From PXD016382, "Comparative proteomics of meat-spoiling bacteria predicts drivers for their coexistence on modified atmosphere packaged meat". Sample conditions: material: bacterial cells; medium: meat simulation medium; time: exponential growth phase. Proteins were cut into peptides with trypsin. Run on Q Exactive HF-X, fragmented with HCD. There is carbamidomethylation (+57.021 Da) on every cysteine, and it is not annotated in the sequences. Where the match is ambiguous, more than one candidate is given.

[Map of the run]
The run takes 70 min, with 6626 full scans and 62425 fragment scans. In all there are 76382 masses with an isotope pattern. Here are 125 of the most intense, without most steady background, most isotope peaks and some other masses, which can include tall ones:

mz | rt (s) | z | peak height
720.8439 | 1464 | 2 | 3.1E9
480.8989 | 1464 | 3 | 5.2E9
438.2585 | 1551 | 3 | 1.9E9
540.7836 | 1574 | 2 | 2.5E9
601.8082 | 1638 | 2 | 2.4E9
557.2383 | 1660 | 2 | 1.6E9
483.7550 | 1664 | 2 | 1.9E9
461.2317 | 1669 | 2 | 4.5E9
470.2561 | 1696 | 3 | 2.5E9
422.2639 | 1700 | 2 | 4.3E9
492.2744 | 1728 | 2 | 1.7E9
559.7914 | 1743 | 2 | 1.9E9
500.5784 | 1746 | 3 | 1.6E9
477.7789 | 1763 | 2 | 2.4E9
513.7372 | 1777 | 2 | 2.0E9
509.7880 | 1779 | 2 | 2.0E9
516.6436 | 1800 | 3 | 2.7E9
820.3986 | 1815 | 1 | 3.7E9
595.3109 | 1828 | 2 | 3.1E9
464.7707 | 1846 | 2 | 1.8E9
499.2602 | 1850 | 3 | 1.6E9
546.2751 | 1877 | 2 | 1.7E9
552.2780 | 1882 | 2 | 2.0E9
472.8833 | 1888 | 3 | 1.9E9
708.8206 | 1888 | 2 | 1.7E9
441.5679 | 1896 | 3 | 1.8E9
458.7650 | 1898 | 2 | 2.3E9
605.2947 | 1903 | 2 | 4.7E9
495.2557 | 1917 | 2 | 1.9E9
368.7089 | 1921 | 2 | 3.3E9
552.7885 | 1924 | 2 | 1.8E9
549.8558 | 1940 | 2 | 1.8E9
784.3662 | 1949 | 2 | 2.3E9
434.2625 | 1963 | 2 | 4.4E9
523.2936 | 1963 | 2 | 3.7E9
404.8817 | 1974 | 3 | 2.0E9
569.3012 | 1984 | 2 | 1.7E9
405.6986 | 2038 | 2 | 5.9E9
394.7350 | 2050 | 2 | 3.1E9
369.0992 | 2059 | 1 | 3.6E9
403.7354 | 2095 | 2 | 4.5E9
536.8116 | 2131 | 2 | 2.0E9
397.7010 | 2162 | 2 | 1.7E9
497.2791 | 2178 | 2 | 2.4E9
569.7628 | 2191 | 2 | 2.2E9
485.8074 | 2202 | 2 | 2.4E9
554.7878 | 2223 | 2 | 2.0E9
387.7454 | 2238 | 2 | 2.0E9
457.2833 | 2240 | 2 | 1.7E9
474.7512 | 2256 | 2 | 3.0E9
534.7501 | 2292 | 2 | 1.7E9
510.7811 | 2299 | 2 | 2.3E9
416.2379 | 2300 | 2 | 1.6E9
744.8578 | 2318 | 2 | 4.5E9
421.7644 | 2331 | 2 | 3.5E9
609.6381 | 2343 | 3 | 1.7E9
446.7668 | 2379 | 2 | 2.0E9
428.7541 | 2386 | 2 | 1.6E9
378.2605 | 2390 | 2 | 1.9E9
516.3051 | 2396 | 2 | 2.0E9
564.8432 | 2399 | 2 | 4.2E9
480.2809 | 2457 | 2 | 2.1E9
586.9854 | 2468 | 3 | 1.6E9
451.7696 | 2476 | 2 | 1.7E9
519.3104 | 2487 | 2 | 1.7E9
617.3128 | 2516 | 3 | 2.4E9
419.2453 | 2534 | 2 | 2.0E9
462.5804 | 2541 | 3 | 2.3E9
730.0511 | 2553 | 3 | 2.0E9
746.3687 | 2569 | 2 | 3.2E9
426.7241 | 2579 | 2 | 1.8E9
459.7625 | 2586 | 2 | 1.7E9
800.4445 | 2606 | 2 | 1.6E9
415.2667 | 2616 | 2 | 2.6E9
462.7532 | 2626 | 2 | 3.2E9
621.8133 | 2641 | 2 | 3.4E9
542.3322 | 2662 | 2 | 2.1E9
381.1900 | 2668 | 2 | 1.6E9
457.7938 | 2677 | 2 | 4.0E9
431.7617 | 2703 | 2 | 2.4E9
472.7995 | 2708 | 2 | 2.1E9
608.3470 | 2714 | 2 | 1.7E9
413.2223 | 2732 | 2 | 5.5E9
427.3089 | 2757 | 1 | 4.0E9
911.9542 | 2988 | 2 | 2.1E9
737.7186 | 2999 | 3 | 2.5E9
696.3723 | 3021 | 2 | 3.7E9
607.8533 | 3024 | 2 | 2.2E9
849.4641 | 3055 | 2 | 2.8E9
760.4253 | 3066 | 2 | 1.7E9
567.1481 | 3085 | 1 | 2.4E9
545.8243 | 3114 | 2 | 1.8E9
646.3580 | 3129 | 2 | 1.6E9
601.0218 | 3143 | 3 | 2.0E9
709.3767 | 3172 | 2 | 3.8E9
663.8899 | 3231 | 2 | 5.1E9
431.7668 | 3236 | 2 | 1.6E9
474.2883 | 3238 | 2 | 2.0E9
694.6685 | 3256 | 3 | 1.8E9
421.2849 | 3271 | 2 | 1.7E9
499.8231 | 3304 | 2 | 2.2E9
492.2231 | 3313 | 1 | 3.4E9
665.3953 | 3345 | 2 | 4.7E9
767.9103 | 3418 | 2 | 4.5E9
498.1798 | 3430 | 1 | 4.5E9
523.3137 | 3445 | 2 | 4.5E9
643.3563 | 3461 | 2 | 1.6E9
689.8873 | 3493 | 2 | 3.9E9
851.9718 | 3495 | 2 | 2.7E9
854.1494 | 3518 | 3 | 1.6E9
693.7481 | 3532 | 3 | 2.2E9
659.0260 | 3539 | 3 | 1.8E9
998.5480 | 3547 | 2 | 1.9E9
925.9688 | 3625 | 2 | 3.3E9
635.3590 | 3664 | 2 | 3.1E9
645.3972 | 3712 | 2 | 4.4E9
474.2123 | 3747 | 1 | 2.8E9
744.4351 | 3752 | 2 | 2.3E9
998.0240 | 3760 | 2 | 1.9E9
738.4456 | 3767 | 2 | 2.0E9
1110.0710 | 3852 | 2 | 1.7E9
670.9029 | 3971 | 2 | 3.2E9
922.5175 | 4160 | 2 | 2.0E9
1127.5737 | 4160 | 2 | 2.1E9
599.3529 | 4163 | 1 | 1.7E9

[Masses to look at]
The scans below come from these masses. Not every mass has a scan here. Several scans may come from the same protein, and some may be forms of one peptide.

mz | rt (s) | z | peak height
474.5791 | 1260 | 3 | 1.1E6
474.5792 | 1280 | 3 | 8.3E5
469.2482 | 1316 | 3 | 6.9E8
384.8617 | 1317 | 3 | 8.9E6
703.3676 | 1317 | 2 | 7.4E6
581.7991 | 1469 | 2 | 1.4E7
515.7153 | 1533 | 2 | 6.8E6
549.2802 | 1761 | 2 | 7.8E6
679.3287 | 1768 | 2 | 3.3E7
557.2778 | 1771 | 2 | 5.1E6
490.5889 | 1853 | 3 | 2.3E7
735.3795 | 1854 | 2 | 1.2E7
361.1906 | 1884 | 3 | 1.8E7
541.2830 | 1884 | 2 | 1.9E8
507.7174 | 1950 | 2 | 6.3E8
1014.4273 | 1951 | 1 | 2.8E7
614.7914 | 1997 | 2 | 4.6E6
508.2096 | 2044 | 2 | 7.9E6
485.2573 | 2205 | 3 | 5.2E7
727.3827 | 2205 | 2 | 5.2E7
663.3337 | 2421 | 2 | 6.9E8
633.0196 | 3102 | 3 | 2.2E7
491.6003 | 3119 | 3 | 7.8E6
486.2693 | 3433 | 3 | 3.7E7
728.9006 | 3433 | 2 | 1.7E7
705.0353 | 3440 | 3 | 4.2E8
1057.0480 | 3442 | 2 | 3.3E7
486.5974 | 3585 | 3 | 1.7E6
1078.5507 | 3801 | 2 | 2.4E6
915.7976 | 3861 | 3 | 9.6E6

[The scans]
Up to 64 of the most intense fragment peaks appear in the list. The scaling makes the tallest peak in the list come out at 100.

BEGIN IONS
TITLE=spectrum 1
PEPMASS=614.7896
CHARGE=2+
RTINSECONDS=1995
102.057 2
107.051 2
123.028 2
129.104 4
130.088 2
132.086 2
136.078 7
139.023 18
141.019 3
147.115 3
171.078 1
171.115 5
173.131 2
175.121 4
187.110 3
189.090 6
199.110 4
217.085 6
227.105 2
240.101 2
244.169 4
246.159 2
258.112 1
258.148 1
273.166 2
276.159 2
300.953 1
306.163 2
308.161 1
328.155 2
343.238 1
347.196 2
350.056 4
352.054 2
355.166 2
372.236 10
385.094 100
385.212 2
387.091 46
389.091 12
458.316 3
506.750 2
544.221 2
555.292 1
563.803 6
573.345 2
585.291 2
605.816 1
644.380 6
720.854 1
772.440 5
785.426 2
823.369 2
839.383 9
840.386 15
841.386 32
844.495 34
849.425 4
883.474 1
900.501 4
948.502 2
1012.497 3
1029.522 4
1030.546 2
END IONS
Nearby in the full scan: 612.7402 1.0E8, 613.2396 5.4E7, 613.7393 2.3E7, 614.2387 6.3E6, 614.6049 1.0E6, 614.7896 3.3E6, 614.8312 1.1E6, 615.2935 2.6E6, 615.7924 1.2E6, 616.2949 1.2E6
Best hit: SEYGM(ox)QLQEK
Posterior probability: 0.55
Source protein: Small ribosomal subunit protein uS4 (rpsD, A0AAW9JZZ5), if the peptide is right
Assigned peaks: y1 147.115 | y2 276.159 | y7 849.425 | y8 1012.497 | y8(2+) 506.750 | b2 217.085 | y1-H2O 129.104 | y1-NH3 130.088 | y2-H2O 258.148 | y7-CH4SO 785.426 | a2 189.090 | immonium E 102.057 | immonium Y 136.078

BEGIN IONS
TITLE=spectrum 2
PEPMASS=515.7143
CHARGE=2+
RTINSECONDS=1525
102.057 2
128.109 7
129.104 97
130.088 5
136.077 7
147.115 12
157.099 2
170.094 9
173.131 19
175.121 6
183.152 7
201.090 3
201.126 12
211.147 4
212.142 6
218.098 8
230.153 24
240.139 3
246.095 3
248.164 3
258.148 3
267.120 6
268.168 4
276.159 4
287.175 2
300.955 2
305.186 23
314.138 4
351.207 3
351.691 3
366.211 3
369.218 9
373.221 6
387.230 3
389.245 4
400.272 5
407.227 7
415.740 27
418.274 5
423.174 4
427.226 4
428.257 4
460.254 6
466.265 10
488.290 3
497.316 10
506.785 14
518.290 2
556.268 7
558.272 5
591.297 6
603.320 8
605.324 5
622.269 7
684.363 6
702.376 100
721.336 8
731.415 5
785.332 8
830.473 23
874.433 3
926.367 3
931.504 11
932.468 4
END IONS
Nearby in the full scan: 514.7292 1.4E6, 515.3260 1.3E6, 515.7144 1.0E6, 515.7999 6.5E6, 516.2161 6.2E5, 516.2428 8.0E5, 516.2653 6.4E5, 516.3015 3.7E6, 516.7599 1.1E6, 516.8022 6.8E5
Best hit: NMYGM(ox)NER
Posterior probability: 0.90
Source protein: Small ribosomal subunit protein uS4 (rpsD, A0AAW9JZZ5)
Assigned peaks: y1 175.121 | y5 622.269 | y6 785.332 | b2 246.095 | a2 218.098 | immonium Y 136.077

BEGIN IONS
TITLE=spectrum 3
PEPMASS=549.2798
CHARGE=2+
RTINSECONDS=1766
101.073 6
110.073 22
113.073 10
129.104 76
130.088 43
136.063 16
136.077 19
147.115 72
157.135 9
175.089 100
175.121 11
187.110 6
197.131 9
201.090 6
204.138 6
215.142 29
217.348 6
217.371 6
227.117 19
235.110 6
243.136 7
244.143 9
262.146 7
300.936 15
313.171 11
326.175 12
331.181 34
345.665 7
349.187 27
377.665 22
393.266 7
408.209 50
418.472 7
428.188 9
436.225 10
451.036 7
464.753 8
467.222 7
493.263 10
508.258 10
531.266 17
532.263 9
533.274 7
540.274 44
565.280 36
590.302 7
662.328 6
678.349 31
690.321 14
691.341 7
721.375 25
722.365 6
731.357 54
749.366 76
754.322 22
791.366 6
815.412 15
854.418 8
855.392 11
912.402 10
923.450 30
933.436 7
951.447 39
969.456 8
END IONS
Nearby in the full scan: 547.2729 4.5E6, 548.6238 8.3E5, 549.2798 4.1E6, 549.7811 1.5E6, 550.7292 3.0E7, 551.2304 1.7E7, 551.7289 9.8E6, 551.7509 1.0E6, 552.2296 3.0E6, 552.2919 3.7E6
Best hit: SRYTGPSW(ox)K
Posterior probability: 0.90
Source protein: Small ribosomal subunit protein uS4 (rpsD, A0AAW9JZZ5)
Assigned peaks: y1 147.115 | y2 349.187 | y3 436.225 | y4 533.274 | y5 590.302 | y6 691.341 | y7 854.418 | b2 244.143 | b4 508.258 | b5 565.280 | b6 662.328 | b7 749.366 | b8 951.447 | y1-H2O 129.104 | y1-NH3 130.088 | y2-H2O 331.181 | b2-NH3 227.117 | b7-H2O 731.357 | b8-H2O 933.436 | b8-H2O(2+) 467.222 | a7 721.375 | a8 923.450 | parent-H2O(2+) 540.274 | immonium Y 136.077

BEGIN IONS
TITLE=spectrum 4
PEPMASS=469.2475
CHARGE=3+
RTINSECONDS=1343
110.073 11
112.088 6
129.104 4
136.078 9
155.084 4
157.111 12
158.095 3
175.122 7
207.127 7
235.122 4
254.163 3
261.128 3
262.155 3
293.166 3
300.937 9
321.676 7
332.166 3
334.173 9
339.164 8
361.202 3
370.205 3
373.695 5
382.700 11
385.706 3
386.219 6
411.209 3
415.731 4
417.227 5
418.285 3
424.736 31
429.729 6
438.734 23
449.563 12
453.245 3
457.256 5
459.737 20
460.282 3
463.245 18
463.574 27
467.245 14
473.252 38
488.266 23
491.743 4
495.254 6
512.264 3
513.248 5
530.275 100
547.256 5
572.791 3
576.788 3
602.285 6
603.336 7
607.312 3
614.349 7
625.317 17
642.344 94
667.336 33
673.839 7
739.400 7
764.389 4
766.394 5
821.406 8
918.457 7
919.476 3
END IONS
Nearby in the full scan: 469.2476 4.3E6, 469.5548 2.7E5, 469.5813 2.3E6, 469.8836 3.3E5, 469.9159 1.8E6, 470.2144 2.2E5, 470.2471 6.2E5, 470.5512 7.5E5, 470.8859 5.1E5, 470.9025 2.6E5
Best hit: RPYAPGPHGPNSR
Posterior probability: 0.99
Source protein: Small ribosomal subunit protein uS4 (rpsD, A0AAW9JZZ5)
Assigned peaks: y1 175.122 | y2 262.155 | y4 473.252 | y5 530.275 | y6 667.336 | y6(2+) 334.173 | y7 764.389 | y7(2+) 382.700 | y8 821.406 | y8(2+) 411.209 | y9 918.457 | y9(2+) 459.737 | y10(2+) 495.254 | y11(2+) 576.788 | y12(2+) 625.317 | b2 254.163 | b3 417.227 | b4 488.266 | b5(2+) 293.166 | b6 642.344 | b6(2+) 321.676 | b7 739.400 | b7(2+) 370.205 | b8(2+) 438.734 | b9(2+) 467.245 | b11(2+) 572.791 | y1-H2O 157.111 | y1-NH3 158.095 | y5-H2O 512.264 | y5-NH3 513.248 | y7-H2O(2+) 373.695 | b7-H2O(2+) 361.202 | b8-H2O(2+) 429.729 | b12-H2O(2+) 607.312 | a6 614.349 | parent-H2O(3+) 463.245 | parent-NH3(3+) 463.574 | internal-PG 155.084 | internal-PH-CO 207.127 | internal-PH 235.122 | internal-PY 261.128 | internal-PYA 332.166 | immonium H 110.073 | immonium R-NH3 112.088 | immonium Y 136.078

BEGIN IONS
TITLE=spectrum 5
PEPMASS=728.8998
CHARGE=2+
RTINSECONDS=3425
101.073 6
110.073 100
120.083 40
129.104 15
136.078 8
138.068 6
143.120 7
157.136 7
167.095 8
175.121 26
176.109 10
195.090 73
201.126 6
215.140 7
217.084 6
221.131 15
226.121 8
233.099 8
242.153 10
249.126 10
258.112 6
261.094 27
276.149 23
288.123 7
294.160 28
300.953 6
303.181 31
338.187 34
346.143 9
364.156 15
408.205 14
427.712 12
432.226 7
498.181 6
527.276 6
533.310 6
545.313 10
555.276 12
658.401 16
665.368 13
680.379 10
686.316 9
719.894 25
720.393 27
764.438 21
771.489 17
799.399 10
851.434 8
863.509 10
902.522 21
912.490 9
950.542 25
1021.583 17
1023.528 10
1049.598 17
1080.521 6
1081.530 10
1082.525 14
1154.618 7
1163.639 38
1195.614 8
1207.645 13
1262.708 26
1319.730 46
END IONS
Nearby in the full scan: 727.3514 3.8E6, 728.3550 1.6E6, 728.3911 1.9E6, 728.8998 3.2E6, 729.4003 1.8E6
Best hit: HGVNFMILLEQR
Posterior probability: 0.99
Source protein: Small ribosomal subunit protein uS4 (rpsD, A0AAW9JZZ5)
Assigned peaks: y1 175.121 | y2 303.181 | y3 432.226 | y4 545.313 | y5 658.401 | y6 771.489 | y7 902.522 | y8 1049.598 | y9 1163.639 | y10 1262.708 | y11 1319.730 | b2 195.090 | b3 294.160 | b4 408.205 | b5 555.276 | b6 686.316 | b7 799.399 | b8 912.490 | b10 1154.618 | b3-H2O 276.149 | a2 167.095 | a5 527.276 | parent-H2O(2+) 719.894 | parent-NH3(2+) 720.393 | internal-EQ 258.112 | immonium Q 101.073 | immonium H 110.073 | immonium F 120.083

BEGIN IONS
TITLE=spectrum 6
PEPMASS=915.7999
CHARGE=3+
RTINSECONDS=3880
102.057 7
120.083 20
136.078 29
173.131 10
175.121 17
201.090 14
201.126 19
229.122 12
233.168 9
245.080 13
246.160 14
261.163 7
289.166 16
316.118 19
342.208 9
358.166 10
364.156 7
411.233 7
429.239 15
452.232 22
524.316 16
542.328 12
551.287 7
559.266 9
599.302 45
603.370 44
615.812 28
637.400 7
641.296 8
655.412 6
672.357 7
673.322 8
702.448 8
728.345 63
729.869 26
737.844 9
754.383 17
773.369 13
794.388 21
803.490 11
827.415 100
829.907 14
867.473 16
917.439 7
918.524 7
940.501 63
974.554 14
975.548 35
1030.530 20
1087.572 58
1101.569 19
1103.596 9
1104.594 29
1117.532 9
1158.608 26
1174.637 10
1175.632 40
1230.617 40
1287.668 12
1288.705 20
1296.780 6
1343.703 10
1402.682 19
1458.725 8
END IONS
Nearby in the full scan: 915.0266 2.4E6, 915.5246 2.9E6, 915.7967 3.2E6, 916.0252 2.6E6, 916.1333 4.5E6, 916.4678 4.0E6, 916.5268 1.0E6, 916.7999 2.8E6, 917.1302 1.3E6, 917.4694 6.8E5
Best hit: LPEREELYAEIDEAFIVEFYNR
Posterior probability: 0.99
Source protein: Small ribosomal subunit protein uS4 (rpsD, A0AAW9JZZ5)
Assigned peaks: y1 175.121 | y2 289.166 | y3 452.232 | y4 599.302 | y5 728.345 | y6 827.415 | y7 940.501 | y8 1087.572 | y9 1158.608 | y11 1402.682 | b6 754.383 | b7 867.473 | b8 1030.530 | b9 1101.569 | b9(2+) 551.287 | b10 1230.617 | b10(2+) 615.812 | b11 1343.703 | b11(2+) 672.357 | b12 1458.725 | b12(2+) 729.869 | b13(2+) 794.388 | b14(2+) 829.907 | internal-AE 201.090 | internal-ID-CO 201.126 | internal-ID 229.122 | internal-FI-CO 233.168 | internal-DE 245.080 | internal-FI 261.163 | internal-DEA 316.118 | internal-IVE 342.208 | internal-EID 358.166 | internal-YAE 364.156 | internal-PEREE 641.296 | immonium E 102.057 | immonium F 120.083 | immonium Y 136.078

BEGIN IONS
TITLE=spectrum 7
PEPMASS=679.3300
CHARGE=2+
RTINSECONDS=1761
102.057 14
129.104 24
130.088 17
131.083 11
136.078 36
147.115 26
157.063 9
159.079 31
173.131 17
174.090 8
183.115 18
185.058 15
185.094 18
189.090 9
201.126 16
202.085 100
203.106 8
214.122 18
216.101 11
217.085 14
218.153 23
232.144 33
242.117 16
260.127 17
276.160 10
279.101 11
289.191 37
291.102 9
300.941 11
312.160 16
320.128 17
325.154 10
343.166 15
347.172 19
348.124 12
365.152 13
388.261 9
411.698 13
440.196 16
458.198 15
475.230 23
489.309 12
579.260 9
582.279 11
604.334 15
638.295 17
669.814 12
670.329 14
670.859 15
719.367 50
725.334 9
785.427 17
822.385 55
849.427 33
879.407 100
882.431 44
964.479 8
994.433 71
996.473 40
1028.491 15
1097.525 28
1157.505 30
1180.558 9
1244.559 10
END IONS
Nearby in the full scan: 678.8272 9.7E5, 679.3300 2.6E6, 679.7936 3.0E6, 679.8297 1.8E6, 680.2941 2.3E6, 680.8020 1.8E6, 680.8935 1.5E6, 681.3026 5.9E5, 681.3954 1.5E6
Best hit: ISEYGM(diox)QLQEK
Posterior probability: 0.70
Source protein: Small ribosomal subunit protein uS4 (rpsD, A0AAW9JZZ5), if the peptide is right
Assigned peaks: y1 147.115 | y2 276.160 | y8 1028.491 | y9 1157.505 | y9(2+) 579.260 | y10 1244.559 | b2 201.126 | y1-H2O 129.104 | y1-NH3 130.088 | b2-H2O 183.115 | b3-H2O 312.160 | b4-H2O 475.230 | a2 173.131 | parent-H2O(2+) 670.329 | immonium E 102.057 | immonium Y 136.078

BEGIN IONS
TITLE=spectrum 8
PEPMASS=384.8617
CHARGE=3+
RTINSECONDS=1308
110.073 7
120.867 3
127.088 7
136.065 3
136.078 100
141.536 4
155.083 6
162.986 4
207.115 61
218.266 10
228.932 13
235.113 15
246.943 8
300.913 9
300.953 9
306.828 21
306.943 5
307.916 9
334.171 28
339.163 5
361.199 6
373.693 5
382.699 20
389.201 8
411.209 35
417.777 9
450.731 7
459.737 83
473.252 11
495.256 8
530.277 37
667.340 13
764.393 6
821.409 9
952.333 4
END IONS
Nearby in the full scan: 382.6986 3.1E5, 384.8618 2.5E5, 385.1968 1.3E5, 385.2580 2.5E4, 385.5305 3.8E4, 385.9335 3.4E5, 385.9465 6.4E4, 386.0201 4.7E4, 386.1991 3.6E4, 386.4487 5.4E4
Compared with scan 4, the neutral mass is about 253.16 Da lighter. The two peak together, so the shorter may have broken off the longer in the ion source. The peaks in common include that scan's y6, y6(2+), y7, y7(2+), y8, y8(2+), y9(2+) and y10(2+). Shifted by that mass: scan 4's b4 to 235.113 (b2 here).
Best hit: YAPGPHGPNSR
Posterior probability: 0.99
Source protein: Small ribosomal subunit protein uS4 (rpsD, A0AAW9JZZ5)
Assigned peaks: y4 473.252 | y5 530.277 | y6 667.340 | y6(2+) 334.171 | y7 764.393 | y7(2+) 382.699 | y8 821.409 | y8(2+) 411.209 | y9(2+) 459.737 | y9(3+) 306.828 | y10(2+) 495.256 | b2 235.113 | y7-H2O(2+) 373.693 | y9-H2O(2+) 450.731 | a2 207.115 | internal-PG-CO 127.088 | internal-PG 155.083 | internal-PGPH 389.201 | immonium H 110.073 | immonium Y 136.078

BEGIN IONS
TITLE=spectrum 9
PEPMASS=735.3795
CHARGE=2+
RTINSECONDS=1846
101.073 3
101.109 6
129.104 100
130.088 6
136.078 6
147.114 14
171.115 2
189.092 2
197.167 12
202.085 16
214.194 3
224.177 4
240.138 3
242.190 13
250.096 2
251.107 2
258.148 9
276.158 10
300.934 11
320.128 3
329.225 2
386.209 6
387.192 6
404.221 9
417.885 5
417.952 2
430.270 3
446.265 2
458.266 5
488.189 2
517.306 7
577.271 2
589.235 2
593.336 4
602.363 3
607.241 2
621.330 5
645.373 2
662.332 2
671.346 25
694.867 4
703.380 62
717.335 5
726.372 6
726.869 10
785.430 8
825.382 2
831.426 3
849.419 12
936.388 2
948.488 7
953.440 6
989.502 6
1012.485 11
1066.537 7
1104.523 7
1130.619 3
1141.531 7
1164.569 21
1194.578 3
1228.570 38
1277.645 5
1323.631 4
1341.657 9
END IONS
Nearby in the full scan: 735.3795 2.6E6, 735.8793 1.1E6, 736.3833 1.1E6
Best hit: KISEYGM(ox)QLQEK
Posterior probability: 0.99
Source protein: Small ribosomal subunit protein uS4 (rpsD, A0AAW9JZZ5)
Assigned peaks: y1 147.114 | y2 276.158 | y3 404.221 | y4 517.306 | y5 645.373 | y7 849.419 | y8 1012.485 | y9 1141.531 | y10 1228.570 | y11 1341.657 | b2 242.190 | b3 329.225 | b4 458.266 | b5 621.330 | b7 825.382 | b8 953.440 | b9 1066.537 | b10 1194.578 | b11 1323.631 | b11(2+) 662.332 | y1-H2O 129.104 | y1-NH3 130.088 | y2-H2O 258.148 | y3-H2O 386.209 | y3-NH3 387.192 | y7-H2O 831.426 | y8-CH4SO 948.488 | y10-CH4SO 1164.569 | y11-CH4SO 1277.645 | b2-H2O 224.177 | a1 101.109 | a2 214.194 | a4 430.270 | a5 593.336 | parent-CH4SO(2+) 703.380 | parent-H2O(2+) 726.372 | parent-NH3(2+) 726.869 | immonium Q 101.073 | immonium Y 136.078

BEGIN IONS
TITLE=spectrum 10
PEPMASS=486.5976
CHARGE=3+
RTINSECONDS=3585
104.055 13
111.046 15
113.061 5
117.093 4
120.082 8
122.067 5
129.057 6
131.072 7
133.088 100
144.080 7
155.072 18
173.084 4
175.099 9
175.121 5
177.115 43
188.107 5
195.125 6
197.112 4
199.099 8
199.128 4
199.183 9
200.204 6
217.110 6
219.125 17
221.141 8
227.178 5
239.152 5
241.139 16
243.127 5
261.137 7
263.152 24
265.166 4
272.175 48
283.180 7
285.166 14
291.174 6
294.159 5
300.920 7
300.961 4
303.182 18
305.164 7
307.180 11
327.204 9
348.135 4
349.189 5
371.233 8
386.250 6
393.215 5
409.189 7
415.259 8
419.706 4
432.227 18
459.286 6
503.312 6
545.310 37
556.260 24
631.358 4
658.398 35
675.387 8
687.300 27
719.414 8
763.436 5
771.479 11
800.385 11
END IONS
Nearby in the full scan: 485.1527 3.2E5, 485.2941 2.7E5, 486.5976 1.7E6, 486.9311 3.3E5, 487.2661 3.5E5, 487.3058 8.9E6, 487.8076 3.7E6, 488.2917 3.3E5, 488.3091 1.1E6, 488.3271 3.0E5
Compared with scan 5, this peptide measures about 0.99 Da heavier. Recurring here: that scan's b3, y1, y2, y3, y4, y5 and y6. Moved by the same mass: scan 5's b4 to 409.189, b5 to 556.260, b6 to 687.300, b7 to 800.385.
Best hit: HGVN(deam)FMILLEQR
Posterior probability: 0.98
Source protein: Small ribosomal subunit protein uS4 (rpsD, A0AAW9JZZ5)
Assigned peaks: y1 175.121 | y2 303.182 | y3 432.227 | y4 545.310 | y5 658.398 | y6 771.479 | y6(2+) 386.250 | b3 294.159 | b4 409.189 | b5 556.260 | b6 687.300 | b7 800.385 | immonium M 104.055 | immonium F 120.082

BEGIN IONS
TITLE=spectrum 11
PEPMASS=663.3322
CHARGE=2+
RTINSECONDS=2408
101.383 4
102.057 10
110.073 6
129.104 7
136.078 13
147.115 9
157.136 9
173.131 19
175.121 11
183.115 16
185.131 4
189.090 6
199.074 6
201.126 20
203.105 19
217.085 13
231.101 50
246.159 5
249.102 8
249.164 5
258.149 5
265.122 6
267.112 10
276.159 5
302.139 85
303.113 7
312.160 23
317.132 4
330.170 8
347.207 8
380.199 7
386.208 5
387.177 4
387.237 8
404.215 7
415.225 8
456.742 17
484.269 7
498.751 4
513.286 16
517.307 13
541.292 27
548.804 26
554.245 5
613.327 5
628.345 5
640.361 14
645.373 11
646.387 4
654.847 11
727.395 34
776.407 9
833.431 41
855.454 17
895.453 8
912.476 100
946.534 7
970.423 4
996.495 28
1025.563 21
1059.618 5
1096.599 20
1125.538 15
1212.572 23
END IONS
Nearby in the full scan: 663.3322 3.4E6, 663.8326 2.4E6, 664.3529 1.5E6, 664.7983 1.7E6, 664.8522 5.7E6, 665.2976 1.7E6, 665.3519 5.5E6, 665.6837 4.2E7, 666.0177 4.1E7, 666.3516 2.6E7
Compared with scan 9, this peptide measures about 144.09 Da lighter. The peaks in common include that scan's y1, y2, y3 and y4.
Best hit: ISEYGMQLQEK
Posterior probability: 0.99
Source protein: Small ribosomal subunit protein uS4 (rpsD, A0AAW9JZZ5)
Assigned peaks: y1 147.115 | y2 276.159 | y3 404.215 | y4 517.307 | y6 776.407 | y7 833.431 | y8 996.495 | y8(2+) 498.751 | y9 1125.538 | y10 1212.572 | b2 201.126 | b3 330.170 | y1-H2O 129.104 | y2-H2O 258.149 | y3-H2O 386.208 | y5-NH3 628.345 | b2-H2O 183.115 | b3-H2O 312.160 | a2 173.131 | internal-GMQ 317.132 | immonium E 102.057 | immonium Y 136.078

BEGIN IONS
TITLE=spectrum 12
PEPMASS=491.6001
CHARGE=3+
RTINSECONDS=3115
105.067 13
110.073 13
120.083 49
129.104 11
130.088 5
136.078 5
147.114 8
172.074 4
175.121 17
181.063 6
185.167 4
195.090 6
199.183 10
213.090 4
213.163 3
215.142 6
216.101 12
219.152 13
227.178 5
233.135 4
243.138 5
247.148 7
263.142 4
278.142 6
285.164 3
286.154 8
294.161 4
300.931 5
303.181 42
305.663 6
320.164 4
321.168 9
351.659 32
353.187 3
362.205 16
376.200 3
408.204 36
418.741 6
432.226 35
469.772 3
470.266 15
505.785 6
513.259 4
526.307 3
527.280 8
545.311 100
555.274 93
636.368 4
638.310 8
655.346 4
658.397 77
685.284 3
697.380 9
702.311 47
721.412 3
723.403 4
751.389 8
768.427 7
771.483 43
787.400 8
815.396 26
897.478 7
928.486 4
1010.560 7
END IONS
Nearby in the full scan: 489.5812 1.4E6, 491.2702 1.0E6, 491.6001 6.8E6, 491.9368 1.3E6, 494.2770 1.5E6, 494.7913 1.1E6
Compared with scan 5, the neutral mass is about 15.99 Da heavier. The peaks in common include that scan's b4, b5, y1, y2, y3, y4, y5 and y6. Moved by the same mass: scan 5's b6 to 702.311, b7 to 815.396, b8 to 928.486.
Best hit: HGVNFM(ox)ILLEQR
Posterior probability: 0.99
Source protein: Small ribosomal subunit protein uS4 (rpsD, A0AAW9JZZ5)
Assigned peaks: y1 175.121 | y2 303.181 | y3 432.226 | y4 545.311 | y5 658.397 | y6 771.483 | b2 195.090 | b3 294.161 | b4 408.204 | b5 555.274 | b5(2+) 278.142 | b6 702.311 | b6(2+) 351.659 | b7 815.396 | b8 928.486 | y2-NH3 286.154 | b6-CH4SO 638.310 | b6-NH3 685.284 | a5 527.280 | a7 787.400 | parent-CH4SO(3+) 470.266 | internal-IL-CO 199.183 | internal-LE-CO 215.142 | internal-IL 227.178 | internal-LE 243.138 | immonium H 110.073 | immonium F 120.083

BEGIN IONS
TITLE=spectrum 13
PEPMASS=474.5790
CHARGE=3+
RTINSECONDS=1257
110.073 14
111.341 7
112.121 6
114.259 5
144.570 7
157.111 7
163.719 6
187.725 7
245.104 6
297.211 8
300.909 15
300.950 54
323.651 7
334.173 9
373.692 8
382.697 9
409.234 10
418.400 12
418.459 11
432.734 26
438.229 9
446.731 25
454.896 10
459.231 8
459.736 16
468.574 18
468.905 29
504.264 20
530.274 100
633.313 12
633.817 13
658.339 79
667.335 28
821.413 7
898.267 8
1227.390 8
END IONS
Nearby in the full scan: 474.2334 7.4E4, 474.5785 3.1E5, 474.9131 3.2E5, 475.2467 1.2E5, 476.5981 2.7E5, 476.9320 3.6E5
Against scan 4, the neutral mass is about 15.99 Da heavier. Recurring here: that scan's y5, y6, y6(2+), y7(2+), y8 and y9(2+). Moved by the same mass, divided by the ion's charge: scan 4's b4 to 504.264, b6 to 658.339, b8(2+) to 446.731, y12(2+) to 633.313.
Best hit: RP(ox)YAPGPHGPNSR
Posterior probability: 0.70
Source protein: Small ribosomal subunit protein uS4 (rpsD, A0AAW9JZZ5), if the peptide is right
Assigned peaks: y5 530.274 | y6 667.335 | y6(2+) 334.173 | y7(2+) 382.697 | y8 821.413 | y9(2+) 459.736 | y12(2+) 633.313 | b4 504.264 | b6 658.339 | b8(2+) 446.731 | y1-H2O 157.111 | y7-H2O(2+) 373.692 | parent-H2O(3+) 468.574 | parent-NH3(3+) 468.905 | immonium H 110.073 | y12(2+)+i 633.817

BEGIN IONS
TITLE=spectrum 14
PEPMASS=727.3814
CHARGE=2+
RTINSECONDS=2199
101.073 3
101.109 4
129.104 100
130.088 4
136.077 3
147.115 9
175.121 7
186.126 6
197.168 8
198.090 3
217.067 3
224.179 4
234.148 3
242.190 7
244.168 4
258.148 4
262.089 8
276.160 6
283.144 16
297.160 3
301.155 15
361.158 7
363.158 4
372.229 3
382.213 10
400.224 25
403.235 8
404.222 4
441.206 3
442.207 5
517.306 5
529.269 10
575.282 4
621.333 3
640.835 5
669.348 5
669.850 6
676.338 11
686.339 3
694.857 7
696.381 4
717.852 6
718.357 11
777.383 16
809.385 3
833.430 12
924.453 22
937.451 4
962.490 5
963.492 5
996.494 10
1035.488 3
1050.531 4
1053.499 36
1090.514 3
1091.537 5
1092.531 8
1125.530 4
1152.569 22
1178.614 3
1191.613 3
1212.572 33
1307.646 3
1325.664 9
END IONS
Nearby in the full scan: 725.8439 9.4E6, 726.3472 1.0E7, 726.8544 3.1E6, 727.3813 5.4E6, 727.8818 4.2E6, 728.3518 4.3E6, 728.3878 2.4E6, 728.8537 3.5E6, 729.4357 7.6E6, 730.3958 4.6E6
Compared with scan 9, the neutral mass is about 16.00 Da lighter. The peaks in common include scan 9's b2, b5, y1, y2, y3 and y4. Shifted by that mass: that scan's b8 to 937.451, b11 to 1307.646, y7 to 833.430, y8 to 996.494, y9 to 1125.530.
Best hit: KISEYGMQLQEK
Posterior probability: 0.99
Source protein: Small ribosomal subunit protein uS4 (rpsD, A0AAW9JZZ5)
Assigned peaks: y1 147.115 | y2 276.160 | y3 404.222 | y4 517.306 | y7 833.430 | y8 996.494 | y9 1125.530 | y10 1212.572 | y11 1325.664 | b2 242.190 | b5 621.333 | b8 937.451 | b10 1178.614 | b11 1307.646 | y1-H2O 129.104 | y1-NH3 130.088 | y2-H2O 258.148 | b2-H2O 224.179 | a1 101.109 | immonium Q 101.073 | immonium Y 136.077
Likely co-fragmented peptide: DGKVEFTTGDVER (2+, m/z 726.86): y1 175.121 | b3 301.155 | b4 400.224 | y3 403.235 | b5 529.269 | b6 676.338 | b7 777.383 | y8 924.453 | y9 1053.499 | y10 1152.569

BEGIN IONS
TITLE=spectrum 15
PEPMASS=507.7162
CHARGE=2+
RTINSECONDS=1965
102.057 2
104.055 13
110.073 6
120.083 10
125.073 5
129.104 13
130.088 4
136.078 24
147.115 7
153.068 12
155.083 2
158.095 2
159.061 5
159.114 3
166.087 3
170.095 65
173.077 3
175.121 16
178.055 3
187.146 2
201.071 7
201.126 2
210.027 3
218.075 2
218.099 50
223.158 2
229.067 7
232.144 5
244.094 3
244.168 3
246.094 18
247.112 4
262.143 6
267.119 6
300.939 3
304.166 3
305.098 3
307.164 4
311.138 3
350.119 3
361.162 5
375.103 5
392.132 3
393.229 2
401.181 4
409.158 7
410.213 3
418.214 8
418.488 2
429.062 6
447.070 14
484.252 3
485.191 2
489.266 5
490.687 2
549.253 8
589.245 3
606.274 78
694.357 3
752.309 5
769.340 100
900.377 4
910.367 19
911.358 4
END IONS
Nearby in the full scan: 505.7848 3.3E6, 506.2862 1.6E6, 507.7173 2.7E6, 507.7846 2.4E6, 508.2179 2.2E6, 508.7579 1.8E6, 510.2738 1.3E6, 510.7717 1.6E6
Against scan 2, this peptide measures about 16.00 Da lighter. Recurring here: that scan's b2 and y1. Moved by the same mass: that scan's y5 to 606.274, y6 to 769.340.
Best hit: NMYGMNER
Posterior probability: 0.99
Source protein: Small ribosomal subunit protein uS4 (rpsD, A0AAW9JZZ5)
Assigned peaks: y1 175.121 | y2 304.166 | y3 418.214 | y4 549.253 | y5 606.274 | y6 769.340 | y7 900.377 | b2 246.094 | b3 409.158 | y1-NH3 158.095 | y3-NH3 401.181 | y5-NH3 589.245 | y6-NH3 752.309 | b2-NH3 229.067 | b3-NH3 392.132 | a2 218.099 | internal-NE 244.094 | immonium E 102.057 | immonium M 104.055 | immonium Y 136.078

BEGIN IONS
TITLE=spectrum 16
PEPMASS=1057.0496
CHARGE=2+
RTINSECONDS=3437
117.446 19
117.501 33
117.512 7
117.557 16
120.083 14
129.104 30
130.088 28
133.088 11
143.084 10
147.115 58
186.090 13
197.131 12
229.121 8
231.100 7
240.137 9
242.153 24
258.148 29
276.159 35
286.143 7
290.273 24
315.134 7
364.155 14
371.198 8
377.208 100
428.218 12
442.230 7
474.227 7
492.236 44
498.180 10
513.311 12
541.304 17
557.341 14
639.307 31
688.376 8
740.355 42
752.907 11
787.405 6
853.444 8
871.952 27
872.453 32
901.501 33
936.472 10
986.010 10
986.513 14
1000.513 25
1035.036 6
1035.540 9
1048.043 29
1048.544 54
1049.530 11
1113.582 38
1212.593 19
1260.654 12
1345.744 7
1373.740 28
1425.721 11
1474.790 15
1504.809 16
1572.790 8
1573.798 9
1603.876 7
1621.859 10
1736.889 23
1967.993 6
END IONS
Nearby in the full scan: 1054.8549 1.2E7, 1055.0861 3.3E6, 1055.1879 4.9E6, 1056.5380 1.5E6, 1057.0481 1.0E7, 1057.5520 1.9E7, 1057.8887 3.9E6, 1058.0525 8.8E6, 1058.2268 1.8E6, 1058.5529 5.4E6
Best hit: AAVEGLFGRPDFITFDTEK
Posterior probability: 0.99
Source protein: Small ribosomal subunit protein uS4 (rpsD, A0AAW9JZZ5)
Assigned peaks: y1 147.115 | y2 276.159 | y3 377.208 | y4 492.236 | y5 639.307 | y6 740.355 | y7 853.444 | y8 1000.513 | y10 1212.593 | y12 1425.721 | y13 1572.790 | y15(2+) 871.952 | y16(2+) 936.472 | y17(2+) 986.010 | b2 143.084 | b3 242.153 | b4 371.198 | b5 428.218 | b6 541.304 | b7 688.376 | b9 901.501 | b11 1113.582 | b12 1260.654 | b13 1373.740 | b14 1474.790 | b15 1621.859 | b16 1736.889 | y1-H2O 129.104 | y1-NH3 130.088 | y2-H2O 258.148 | y4-H2O 474.227 | a6 513.311 | a13 1345.744 | parent-H2O(2+) 1048.043 | internal-VE 229.121 | internal-TE 231.100 | internal-VEG 286.143 | internal-TFD 364.155 | immonium F 120.083 | y15(2+)+i 872.453 | y17(2+)+i 986.513 | parent-H2O(2+)+i 1048.544 | y13+i 1573.798
Likely co-fragmented peptide: NAEEANANAIEGGILVVPTTDKEYLPAIEK (3+, m/z 1057.23): b2 186.090 | b3 315.134 | y5 557.341 | y13 1504.809 | y14 1603.876

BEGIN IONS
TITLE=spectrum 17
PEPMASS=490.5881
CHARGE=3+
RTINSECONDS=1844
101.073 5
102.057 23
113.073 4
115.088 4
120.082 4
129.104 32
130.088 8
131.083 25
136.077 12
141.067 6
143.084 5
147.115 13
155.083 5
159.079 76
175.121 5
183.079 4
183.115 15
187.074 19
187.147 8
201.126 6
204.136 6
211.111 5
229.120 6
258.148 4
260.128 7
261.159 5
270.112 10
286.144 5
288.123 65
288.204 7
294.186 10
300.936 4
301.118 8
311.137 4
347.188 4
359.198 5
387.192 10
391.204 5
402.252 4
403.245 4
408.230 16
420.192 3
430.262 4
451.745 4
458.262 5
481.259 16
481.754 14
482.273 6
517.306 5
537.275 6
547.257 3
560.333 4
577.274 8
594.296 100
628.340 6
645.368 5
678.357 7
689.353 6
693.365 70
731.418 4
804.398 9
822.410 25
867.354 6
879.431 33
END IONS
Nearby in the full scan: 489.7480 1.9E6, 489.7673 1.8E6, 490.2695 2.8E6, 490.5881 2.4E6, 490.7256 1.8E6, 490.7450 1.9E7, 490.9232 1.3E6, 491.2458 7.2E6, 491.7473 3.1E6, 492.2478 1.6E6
The same neutral mass as scan 9, at another charge and at about the same time. Recurring here: scan 9's y1, y4 and y5.
Best hit: KISEYGM(ox)QLQEK
Posterior probability: 0.90
Source protein: Small ribosomal subunit protein uS4 (rpsD, A0AAW9JZZ5)
Assigned peaks: y1 147.115 | y4 517.306 | y5 645.368 | b6 678.357 | y1-H2O 129.104 | y1-NH3 130.088 | y2-H2O 258.148 | y3-NH3 387.192 | y5-NH3 628.340 | immonium Q 101.073 | immonium E 102.057 | immonium Y 136.077
Likely co-fragmented peptide: TGEVGENFK (2+, m/z 490.74): b2 159.079 | b3 288.123 | y2 294.186 | y3 408.230 | y4 537.275 | y5 594.296 | y6 693.365 | y7 822.410 | y8 879.431

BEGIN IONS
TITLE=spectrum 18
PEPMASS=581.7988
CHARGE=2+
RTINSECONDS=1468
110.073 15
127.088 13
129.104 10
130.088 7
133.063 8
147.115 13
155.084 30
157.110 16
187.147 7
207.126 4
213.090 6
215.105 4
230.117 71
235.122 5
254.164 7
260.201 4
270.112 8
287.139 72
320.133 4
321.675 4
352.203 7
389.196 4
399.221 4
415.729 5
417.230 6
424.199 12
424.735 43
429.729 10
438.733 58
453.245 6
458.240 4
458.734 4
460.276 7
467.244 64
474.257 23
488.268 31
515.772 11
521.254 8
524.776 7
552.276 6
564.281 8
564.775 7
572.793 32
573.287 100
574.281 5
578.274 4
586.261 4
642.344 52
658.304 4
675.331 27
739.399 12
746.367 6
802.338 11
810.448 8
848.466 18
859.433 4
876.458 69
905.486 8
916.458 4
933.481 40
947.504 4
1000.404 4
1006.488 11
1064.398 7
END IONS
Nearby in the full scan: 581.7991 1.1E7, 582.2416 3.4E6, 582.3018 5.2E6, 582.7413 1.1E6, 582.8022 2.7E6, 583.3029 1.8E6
Against scan 4, the neutral mass is about 243.14 Da lighter. The peaks in common include that scan's b2, b3, b4, b6, b6(2+), b7, b8(2+) and b9(2+). Moved by the same mass: scan 4's y4 to 230.117 (y2 here), y5 to 287.139 (y3 here), y6 to 424.199 (y4 here), y7 to 521.254 (y5 here), y8 to 578.274 (y6 here).
Best hit: RPYAPGPHGPN
Posterior probability: 0.99
Source protein: Small ribosomal subunit protein uS4 (rpsD, A0AAW9JZZ5)
Assigned peaks: y1 133.063 | y2 230.117 | y3 287.139 | y4 424.199 | y5 521.254 | y6 578.274 | y7 675.331 | y8 746.367 | y10 1006.488 | b2 254.164 | b3 417.230 | b4 488.268 | b6 642.344 | b6(2+) 321.675 | b7 739.399 | b8 876.458 | b8(2+) 438.733 | b9 933.481 | b9(2+) 467.244 | b10(2+) 515.772 | y2-NH3 213.090 | y3-NH3 270.112 | y7-NH3 658.304 | b3-H2O 399.221 | b8-NH3 859.433 | b8-H2O(2+) 429.729 | b9-NH3 916.458 | b9-H2O(2+) 458.240 | b9-NH3(2+) 458.734 | a4 460.276 | a8 848.466 | a9 905.486 | parent-H2O(2+) 572.793 | parent-NH3(2+) 573.287 | internal-PG-CO 127.088 | internal-PG 155.084 | internal-PH-CO 207.126 | internal-PH 235.122 | internal-PGPH 389.196 | immonium H 110.073

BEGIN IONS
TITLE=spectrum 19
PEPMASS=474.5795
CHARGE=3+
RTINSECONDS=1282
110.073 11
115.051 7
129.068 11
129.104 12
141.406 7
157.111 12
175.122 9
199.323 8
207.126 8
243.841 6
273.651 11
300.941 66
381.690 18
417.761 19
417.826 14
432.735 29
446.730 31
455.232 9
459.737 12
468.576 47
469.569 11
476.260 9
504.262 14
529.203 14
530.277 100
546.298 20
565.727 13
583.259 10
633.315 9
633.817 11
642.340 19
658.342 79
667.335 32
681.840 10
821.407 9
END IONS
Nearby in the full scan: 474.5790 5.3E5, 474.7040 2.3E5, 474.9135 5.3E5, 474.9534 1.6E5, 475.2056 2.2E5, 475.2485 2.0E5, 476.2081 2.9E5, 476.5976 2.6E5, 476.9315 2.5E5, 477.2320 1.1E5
Against scan 4, this peptide measures about 16.00 Da heavier. The peaks in common include scan 4's y1, y5, y6, y8 and y9(2+). Moved by the same mass, divided by the ion's charge: scan 4's b4 to 504.262, b6 to 658.342, b8(2+) to 446.730, y12(2+) to 633.315.
Best hit: RP(ox)YAPGPHGPNSR
Posterior probability: 0.70
Source protein: Small ribosomal subunit protein uS4 (rpsD, A0AAW9JZZ5), if the peptide is right
Assigned peaks: y1 175.122 | y5 530.277 | y6 667.335 | y8 821.407 | y9(2+) 459.737 | y12(2+) 633.315 | b4 504.262 | b6 658.342 | b8(2+) 446.730 | y1-H2O 157.111 | parent-H2O(3+) 468.576 | immonium H 110.073 | y12(2+)+i 633.817

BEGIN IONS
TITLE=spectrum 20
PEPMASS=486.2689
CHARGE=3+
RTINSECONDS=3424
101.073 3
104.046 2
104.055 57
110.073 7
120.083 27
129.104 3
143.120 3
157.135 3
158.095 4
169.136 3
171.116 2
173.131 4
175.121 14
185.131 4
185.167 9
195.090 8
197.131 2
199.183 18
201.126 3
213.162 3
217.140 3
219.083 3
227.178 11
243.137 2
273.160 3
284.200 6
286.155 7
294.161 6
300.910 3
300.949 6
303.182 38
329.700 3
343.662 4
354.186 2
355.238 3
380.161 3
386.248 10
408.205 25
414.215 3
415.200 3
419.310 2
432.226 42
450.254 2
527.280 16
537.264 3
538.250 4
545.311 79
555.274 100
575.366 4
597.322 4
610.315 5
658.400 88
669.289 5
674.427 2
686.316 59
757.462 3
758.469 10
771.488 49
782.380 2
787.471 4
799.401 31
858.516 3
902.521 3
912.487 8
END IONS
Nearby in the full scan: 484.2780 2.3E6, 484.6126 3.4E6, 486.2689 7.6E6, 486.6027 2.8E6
Same neutral mass as scan 5, in a different charge state and at about the same time. The peaks in common include that scan's b8, y1, y2, y3, y4, y5, y6 and y7.
Best hit: HGVNFMILLEQR
Posterior probability: 0.99
Source protein: Small ribosomal subunit protein uS4 (rpsD, A0AAW9JZZ5)
Assigned peaks: y1 175.121 | y2 303.182 | y3 432.226 | y4 545.311 | y4(2+) 273.160 | y5 658.400 | y5(2+) 329.700 | y6 771.488 | y6(2+) 386.248 | y7 902.521 | b2 195.090 | b3 294.161 | b4 408.205 | b5 555.274 | b6 686.316 | b6(2+) 343.662 | b7 799.401 | b8 912.487 | y1-NH3 158.095 | y2-NH3 286.155 | y3-H2O 414.215 | y3-NH3 415.200 | b5-H2O 537.264 | b5-NH3 538.250 | b6-NH3 669.289 | b7-NH3 782.380 | a5 527.280 | internal-IL-CO 199.183 | internal-IL 227.178 | internal-LE 243.137 | immonium Q 101.073 | immonium M 104.055 | immonium H 110.073 | immonium F 120.083

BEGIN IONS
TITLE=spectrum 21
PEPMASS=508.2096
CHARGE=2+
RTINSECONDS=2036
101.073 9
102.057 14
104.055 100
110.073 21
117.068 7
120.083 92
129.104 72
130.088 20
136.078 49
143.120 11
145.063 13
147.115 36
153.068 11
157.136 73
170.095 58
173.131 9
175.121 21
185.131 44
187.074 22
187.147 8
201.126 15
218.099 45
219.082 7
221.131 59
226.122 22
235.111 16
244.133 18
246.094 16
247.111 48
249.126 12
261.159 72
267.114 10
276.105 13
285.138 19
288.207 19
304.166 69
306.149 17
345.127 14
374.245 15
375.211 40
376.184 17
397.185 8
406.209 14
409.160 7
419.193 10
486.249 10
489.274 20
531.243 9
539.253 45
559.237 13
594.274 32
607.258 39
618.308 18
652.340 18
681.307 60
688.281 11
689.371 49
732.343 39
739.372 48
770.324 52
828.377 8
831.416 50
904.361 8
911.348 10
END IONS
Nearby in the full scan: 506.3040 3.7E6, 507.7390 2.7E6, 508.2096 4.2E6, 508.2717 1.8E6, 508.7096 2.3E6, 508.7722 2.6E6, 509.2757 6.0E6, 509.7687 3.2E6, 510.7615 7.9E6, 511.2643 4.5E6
Relative to scan 15, this peptide measures about 0.99 Da heavier. Recurring here: that scan's b2, b3, y1 and y2. Moved by the same mass: that scan's y3 to 419.193, y5 to 607.258, y6 to 770.324.
Best hit: NMYGMN(deam)ER
Posterior probability: 0.70
Source protein: Small ribosomal subunit protein uS4 (rpsD, A0AAW9JZZ5), if the peptide is right
Assigned peaks: y1 175.121 | y2 304.166 | y3 419.193 | y5 607.258 | y6 770.324 | b2 246.094 | b3 409.160 | a2 218.099 | immonium E 102.057 | immonium M 104.055 | immonium Y 136.078

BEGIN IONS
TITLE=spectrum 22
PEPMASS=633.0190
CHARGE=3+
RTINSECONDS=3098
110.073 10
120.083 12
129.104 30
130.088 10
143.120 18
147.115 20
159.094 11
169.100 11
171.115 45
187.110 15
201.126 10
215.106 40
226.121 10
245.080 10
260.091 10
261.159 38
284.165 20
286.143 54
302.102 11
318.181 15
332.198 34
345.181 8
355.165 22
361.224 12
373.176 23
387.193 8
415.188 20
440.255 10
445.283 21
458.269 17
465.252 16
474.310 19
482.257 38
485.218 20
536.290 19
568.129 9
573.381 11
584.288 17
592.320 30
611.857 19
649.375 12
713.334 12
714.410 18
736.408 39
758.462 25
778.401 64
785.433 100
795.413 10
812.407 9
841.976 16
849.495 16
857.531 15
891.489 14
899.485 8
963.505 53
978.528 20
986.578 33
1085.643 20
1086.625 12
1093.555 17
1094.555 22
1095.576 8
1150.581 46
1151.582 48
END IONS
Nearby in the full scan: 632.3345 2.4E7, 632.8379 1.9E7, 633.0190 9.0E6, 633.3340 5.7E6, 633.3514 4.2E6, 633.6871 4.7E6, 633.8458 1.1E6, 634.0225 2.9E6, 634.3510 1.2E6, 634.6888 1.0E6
Best hit: VDIPSYHVEVGQVISVR
Posterior probability: 0.99
Source protein: Small ribosomal subunit protein uS4 (rpsD, A0AAW9JZZ5)
Assigned peaks: y3 361.224 | y4 474.310 | y5 573.381 | y7 758.462 | y8 857.531 | y9 986.578 | y10 1085.643 | y11(2+) 611.857 | y14(2+) 785.433 | y15(2+) 841.976 | y16(2+) 899.485 | b2 215.106 | b7 812.407 | a2 187.110 | internal-PSYH 485.218 | internal-PSYHV 584.288 | internal-PSYHVE 713.334 | immonium H 110.073
Likely co-fragmented peptide: IGDELSIAFGNK (2+, m/z 632.34): y1 147.115 | b2 171.115 | y2 261.159 | b3 286.143 | y3 318.181 | b4 415.188 | y4 465.252 | y5 536.290 | y6 649.375 | y7 736.408 | y8 849.495 | y11 1150.581

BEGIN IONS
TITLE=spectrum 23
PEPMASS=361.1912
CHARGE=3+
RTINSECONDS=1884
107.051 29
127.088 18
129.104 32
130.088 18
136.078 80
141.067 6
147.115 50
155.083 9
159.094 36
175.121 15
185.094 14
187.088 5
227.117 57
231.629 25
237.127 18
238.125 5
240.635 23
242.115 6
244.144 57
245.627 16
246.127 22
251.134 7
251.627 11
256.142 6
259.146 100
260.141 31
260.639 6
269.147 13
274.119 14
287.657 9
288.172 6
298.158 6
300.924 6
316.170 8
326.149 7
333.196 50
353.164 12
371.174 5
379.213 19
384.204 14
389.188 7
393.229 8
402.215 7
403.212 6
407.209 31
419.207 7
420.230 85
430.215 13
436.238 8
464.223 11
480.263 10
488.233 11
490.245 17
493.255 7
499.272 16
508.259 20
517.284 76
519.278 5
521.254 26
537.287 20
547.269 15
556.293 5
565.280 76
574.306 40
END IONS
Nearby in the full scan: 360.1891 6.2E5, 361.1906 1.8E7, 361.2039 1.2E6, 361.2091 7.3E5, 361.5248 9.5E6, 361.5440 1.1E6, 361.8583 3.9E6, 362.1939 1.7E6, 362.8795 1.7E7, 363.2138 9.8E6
Compared with scan 3, this peptide measures about 15.99 Da lighter. Shared peaks include scan 3's b2, b4, b5 and y1. Moved by the same mass: that scan's y2 to 333.196, y3 to 420.230, y4 to 517.284, y5 to 574.306.
Best hit: SRYTGPSWK
Posterior probability: 0.99
Source protein: Small ribosomal subunit protein uS4 (rpsD, A0AAW9JZZ5)
Assigned peaks: y1 147.115 | y2 333.196 | y3 420.230 | y4 517.284 | y4(2+) 259.146 | y5 574.306 | y5(2+) 287.657 | b2 244.144 | b3 407.209 | b4 508.259 | b5 565.280 | y1-H2O 129.104 | y1-NH3 130.088 | y2-NH3 316.170 | y3-H2O 402.215 | y4-H2O 499.272 | y5-H2O 556.293 | b2-NH3 227.117 | b4-H2O 490.245 | b4-H2O(2+) 245.627 | b5-H2O 547.269 | a3 379.213 | a4 480.263 | a5 537.287 | internal-GP-CO 127.088 | internal-GP 155.083 | internal-PS 185.094 | internal-GPS 242.115 | internal-PSW-H2O 353.164 | internal-PSW 371.174 | immonium Y 136.078 | immonium W 159.094

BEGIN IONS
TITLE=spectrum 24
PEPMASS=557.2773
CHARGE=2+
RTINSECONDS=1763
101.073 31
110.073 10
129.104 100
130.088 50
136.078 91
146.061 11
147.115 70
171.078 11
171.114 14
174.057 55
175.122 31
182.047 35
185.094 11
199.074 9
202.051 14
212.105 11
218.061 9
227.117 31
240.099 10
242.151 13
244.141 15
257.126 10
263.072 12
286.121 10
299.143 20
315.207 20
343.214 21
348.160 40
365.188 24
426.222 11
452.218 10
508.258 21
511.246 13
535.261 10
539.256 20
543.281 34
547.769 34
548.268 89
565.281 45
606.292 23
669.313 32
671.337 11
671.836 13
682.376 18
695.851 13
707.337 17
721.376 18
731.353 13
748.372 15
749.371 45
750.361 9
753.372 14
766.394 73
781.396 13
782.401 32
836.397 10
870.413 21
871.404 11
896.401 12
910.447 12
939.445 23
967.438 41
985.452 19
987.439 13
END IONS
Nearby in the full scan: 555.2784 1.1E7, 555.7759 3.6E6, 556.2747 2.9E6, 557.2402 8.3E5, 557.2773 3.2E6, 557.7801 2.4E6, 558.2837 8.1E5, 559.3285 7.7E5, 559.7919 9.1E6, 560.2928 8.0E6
Compared with scan 23, this peptide measures about 31.99 Da heavier. The peaks in common include scan 23's b2, b4, b5 and y1. Shifted by that mass: that scan's y2 to 365.188, y3 to 452.218, y5 to 606.292.
Best hit: SRYTGPSW(diox)K
Posterior probability: 0.90
Source protein: Small ribosomal subunit protein uS4 (rpsD, A0AAW9JZZ5)
Assigned peaks: y1 147.115 | y2 365.188 | y3 452.218 | y5 606.292 | y6 707.337 | y7 870.413 | b2 244.141 | b4 508.258 | b5 565.281 | b7 749.371 | b8 967.438 | y1-H2O 129.104 | y1-NH3 130.088 | y2-NH3 348.160 | b2-NH3 227.117 | b7-H2O 731.353 | a7 721.376 | a8 939.445 | parent-H2O(2+) 548.268 | internal-PS 185.094 | immonium Y 136.078

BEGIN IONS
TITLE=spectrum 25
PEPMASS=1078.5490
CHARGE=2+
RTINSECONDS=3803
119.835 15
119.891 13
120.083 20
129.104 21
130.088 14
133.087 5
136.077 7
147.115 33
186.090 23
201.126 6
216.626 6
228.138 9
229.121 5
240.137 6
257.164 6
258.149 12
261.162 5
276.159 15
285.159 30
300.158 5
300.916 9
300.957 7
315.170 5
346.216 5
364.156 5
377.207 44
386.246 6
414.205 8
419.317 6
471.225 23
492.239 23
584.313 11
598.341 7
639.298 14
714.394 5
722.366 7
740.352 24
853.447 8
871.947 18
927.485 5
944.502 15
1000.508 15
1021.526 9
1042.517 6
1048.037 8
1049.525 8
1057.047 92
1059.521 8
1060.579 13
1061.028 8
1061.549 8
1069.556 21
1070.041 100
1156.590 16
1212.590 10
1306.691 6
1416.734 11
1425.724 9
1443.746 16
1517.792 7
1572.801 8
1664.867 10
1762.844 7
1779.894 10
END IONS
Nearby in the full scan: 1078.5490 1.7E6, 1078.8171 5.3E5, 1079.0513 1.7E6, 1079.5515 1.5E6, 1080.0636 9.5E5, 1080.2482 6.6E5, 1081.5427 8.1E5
Relative to scan 16, this peptide measures about 43.00 Da heavier. The peaks in common include scan 16's y5, y6, y7, y8, y10, y12, y13 and y15(2+). Moved by the same mass: scan 16's b3 to 285.159, b4 to 414.205, b5 to 471.225, b6 to 584.313, b9 to 944.502.
Best hit: (carb)-AAVEGLFGRPDFITFDTEK
Posterior probability: 0.90
Source protein: Small ribosomal subunit protein uS4 (rpsD, A0AAW9JZZ5)
Assigned peaks: y1 147.115 | y2 276.159 | y3 377.207 | y4 492.239 | y5 639.298 | y6 740.352 | y7 853.447 | y8 1000.508 | y10 1212.590 | y12 1425.724 | y13 1572.801 | y15(2+) 871.947 | y18(2+) 1021.526 | b2 186.090 | b3 285.159 | b4 414.205 | b5 471.225 | b6 584.313 | b9 944.502 | b11 1156.590 | b13 1416.734 | b14 1517.792 | b15 1664.867 | b16 1779.894 | y1-H2O 129.104 | y1-NH3 130.088 | y2-H2O 258.149 | b9-NH3 927.485 | b16-NH3 1762.844 | a3 257.164 | parent-H2O(2+) 1069.556 | parent-NH3(2+) 1070.041 | internal-VE-CO 201.126 | internal-VE 229.121 | internal-LF 261.162 | internal-AVE 300.158 | internal-TFD 364.156 | immonium F 120.083

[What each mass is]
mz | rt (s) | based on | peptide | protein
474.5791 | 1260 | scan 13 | RP(ox)YAPGPHGPNSR (uncertain) | rpsD, if the peptide is right
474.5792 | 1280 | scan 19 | RP(ox)YAPGPHGPNSR (uncertain) | rpsD, if the peptide is right
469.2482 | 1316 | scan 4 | RPYAPGPHGPNSR | rpsD
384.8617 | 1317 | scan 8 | YAPGPHGPNSR | rpsD
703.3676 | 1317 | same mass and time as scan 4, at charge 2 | RPYAPGPHGPNSR | rpsD
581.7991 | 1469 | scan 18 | RPYAPGPHGPN | rpsD
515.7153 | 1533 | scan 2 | NMYGM(ox)NER | rpsD
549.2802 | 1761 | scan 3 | SRYTGPSW(ox)K | rpsD
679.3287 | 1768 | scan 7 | ISEYGM(diox)QLQEK (uncertain) | rpsD, if the peptide is right
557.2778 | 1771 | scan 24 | SRYTGPSW(diox)K | rpsD
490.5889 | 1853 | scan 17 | KISEYGM(ox)QLQEK | rpsD
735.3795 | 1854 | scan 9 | KISEYGM(ox)QLQEK | rpsD
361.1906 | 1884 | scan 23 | SRYTGPSWK | rpsD
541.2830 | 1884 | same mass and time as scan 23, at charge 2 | SRYTGPSWK | rpsD
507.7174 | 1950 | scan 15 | NMYGMNER | rpsD
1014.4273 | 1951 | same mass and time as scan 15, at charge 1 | NMYGMNER | rpsD
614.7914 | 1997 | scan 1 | SEYGM(ox)QLQEK (uncertain) | rpsD, if the peptide is right
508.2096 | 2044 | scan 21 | NMYGMN(deam)ER (uncertain) | rpsD, if the peptide is right
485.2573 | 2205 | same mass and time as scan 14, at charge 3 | KISEYGMQLQEK | rpsD
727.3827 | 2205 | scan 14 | KISEYGMQLQEK | rpsD
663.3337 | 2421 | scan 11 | ISEYGMQLQEK | rpsD
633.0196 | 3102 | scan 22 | VDIPSYHVEVGQVISVR | rpsD
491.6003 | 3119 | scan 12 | HGVNFM(ox)ILLEQR | rpsD
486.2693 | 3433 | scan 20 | HGVNFMILLEQR | rpsD
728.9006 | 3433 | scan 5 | HGVNFMILLEQR | rpsD
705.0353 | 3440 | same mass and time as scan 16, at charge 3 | AAVEGLFGRPDFITFDTEK | rpsD
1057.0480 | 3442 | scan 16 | AAVEGLFGRPDFITFDTEK | rpsD
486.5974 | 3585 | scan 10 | HGVN(deam)FMILLEQR | rpsD
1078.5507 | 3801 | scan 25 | (carb)-AAVEGLFGRPDFITFDTEK | rpsD
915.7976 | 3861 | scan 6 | LPEREELYAEIDEAFIVEFYNR | rpsD

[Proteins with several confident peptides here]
- Scans 2, 3, 4, 5, 6, 8, 9, 10, 11, 12, 14, 15, 16, 17, 18, 20, 22, 23, 24 and 25: 11 peptides of Small ribosomal subunit protein uS4 (rpsD, A0AAW9JZZ5). These scans cover residues 2-10, 29-41, 43-54, 59-66, 83-94, 127-143, 154-172 and 180-201 of its 201 residues. Scans 1, 7, 13, 19 and 21 may belong here too.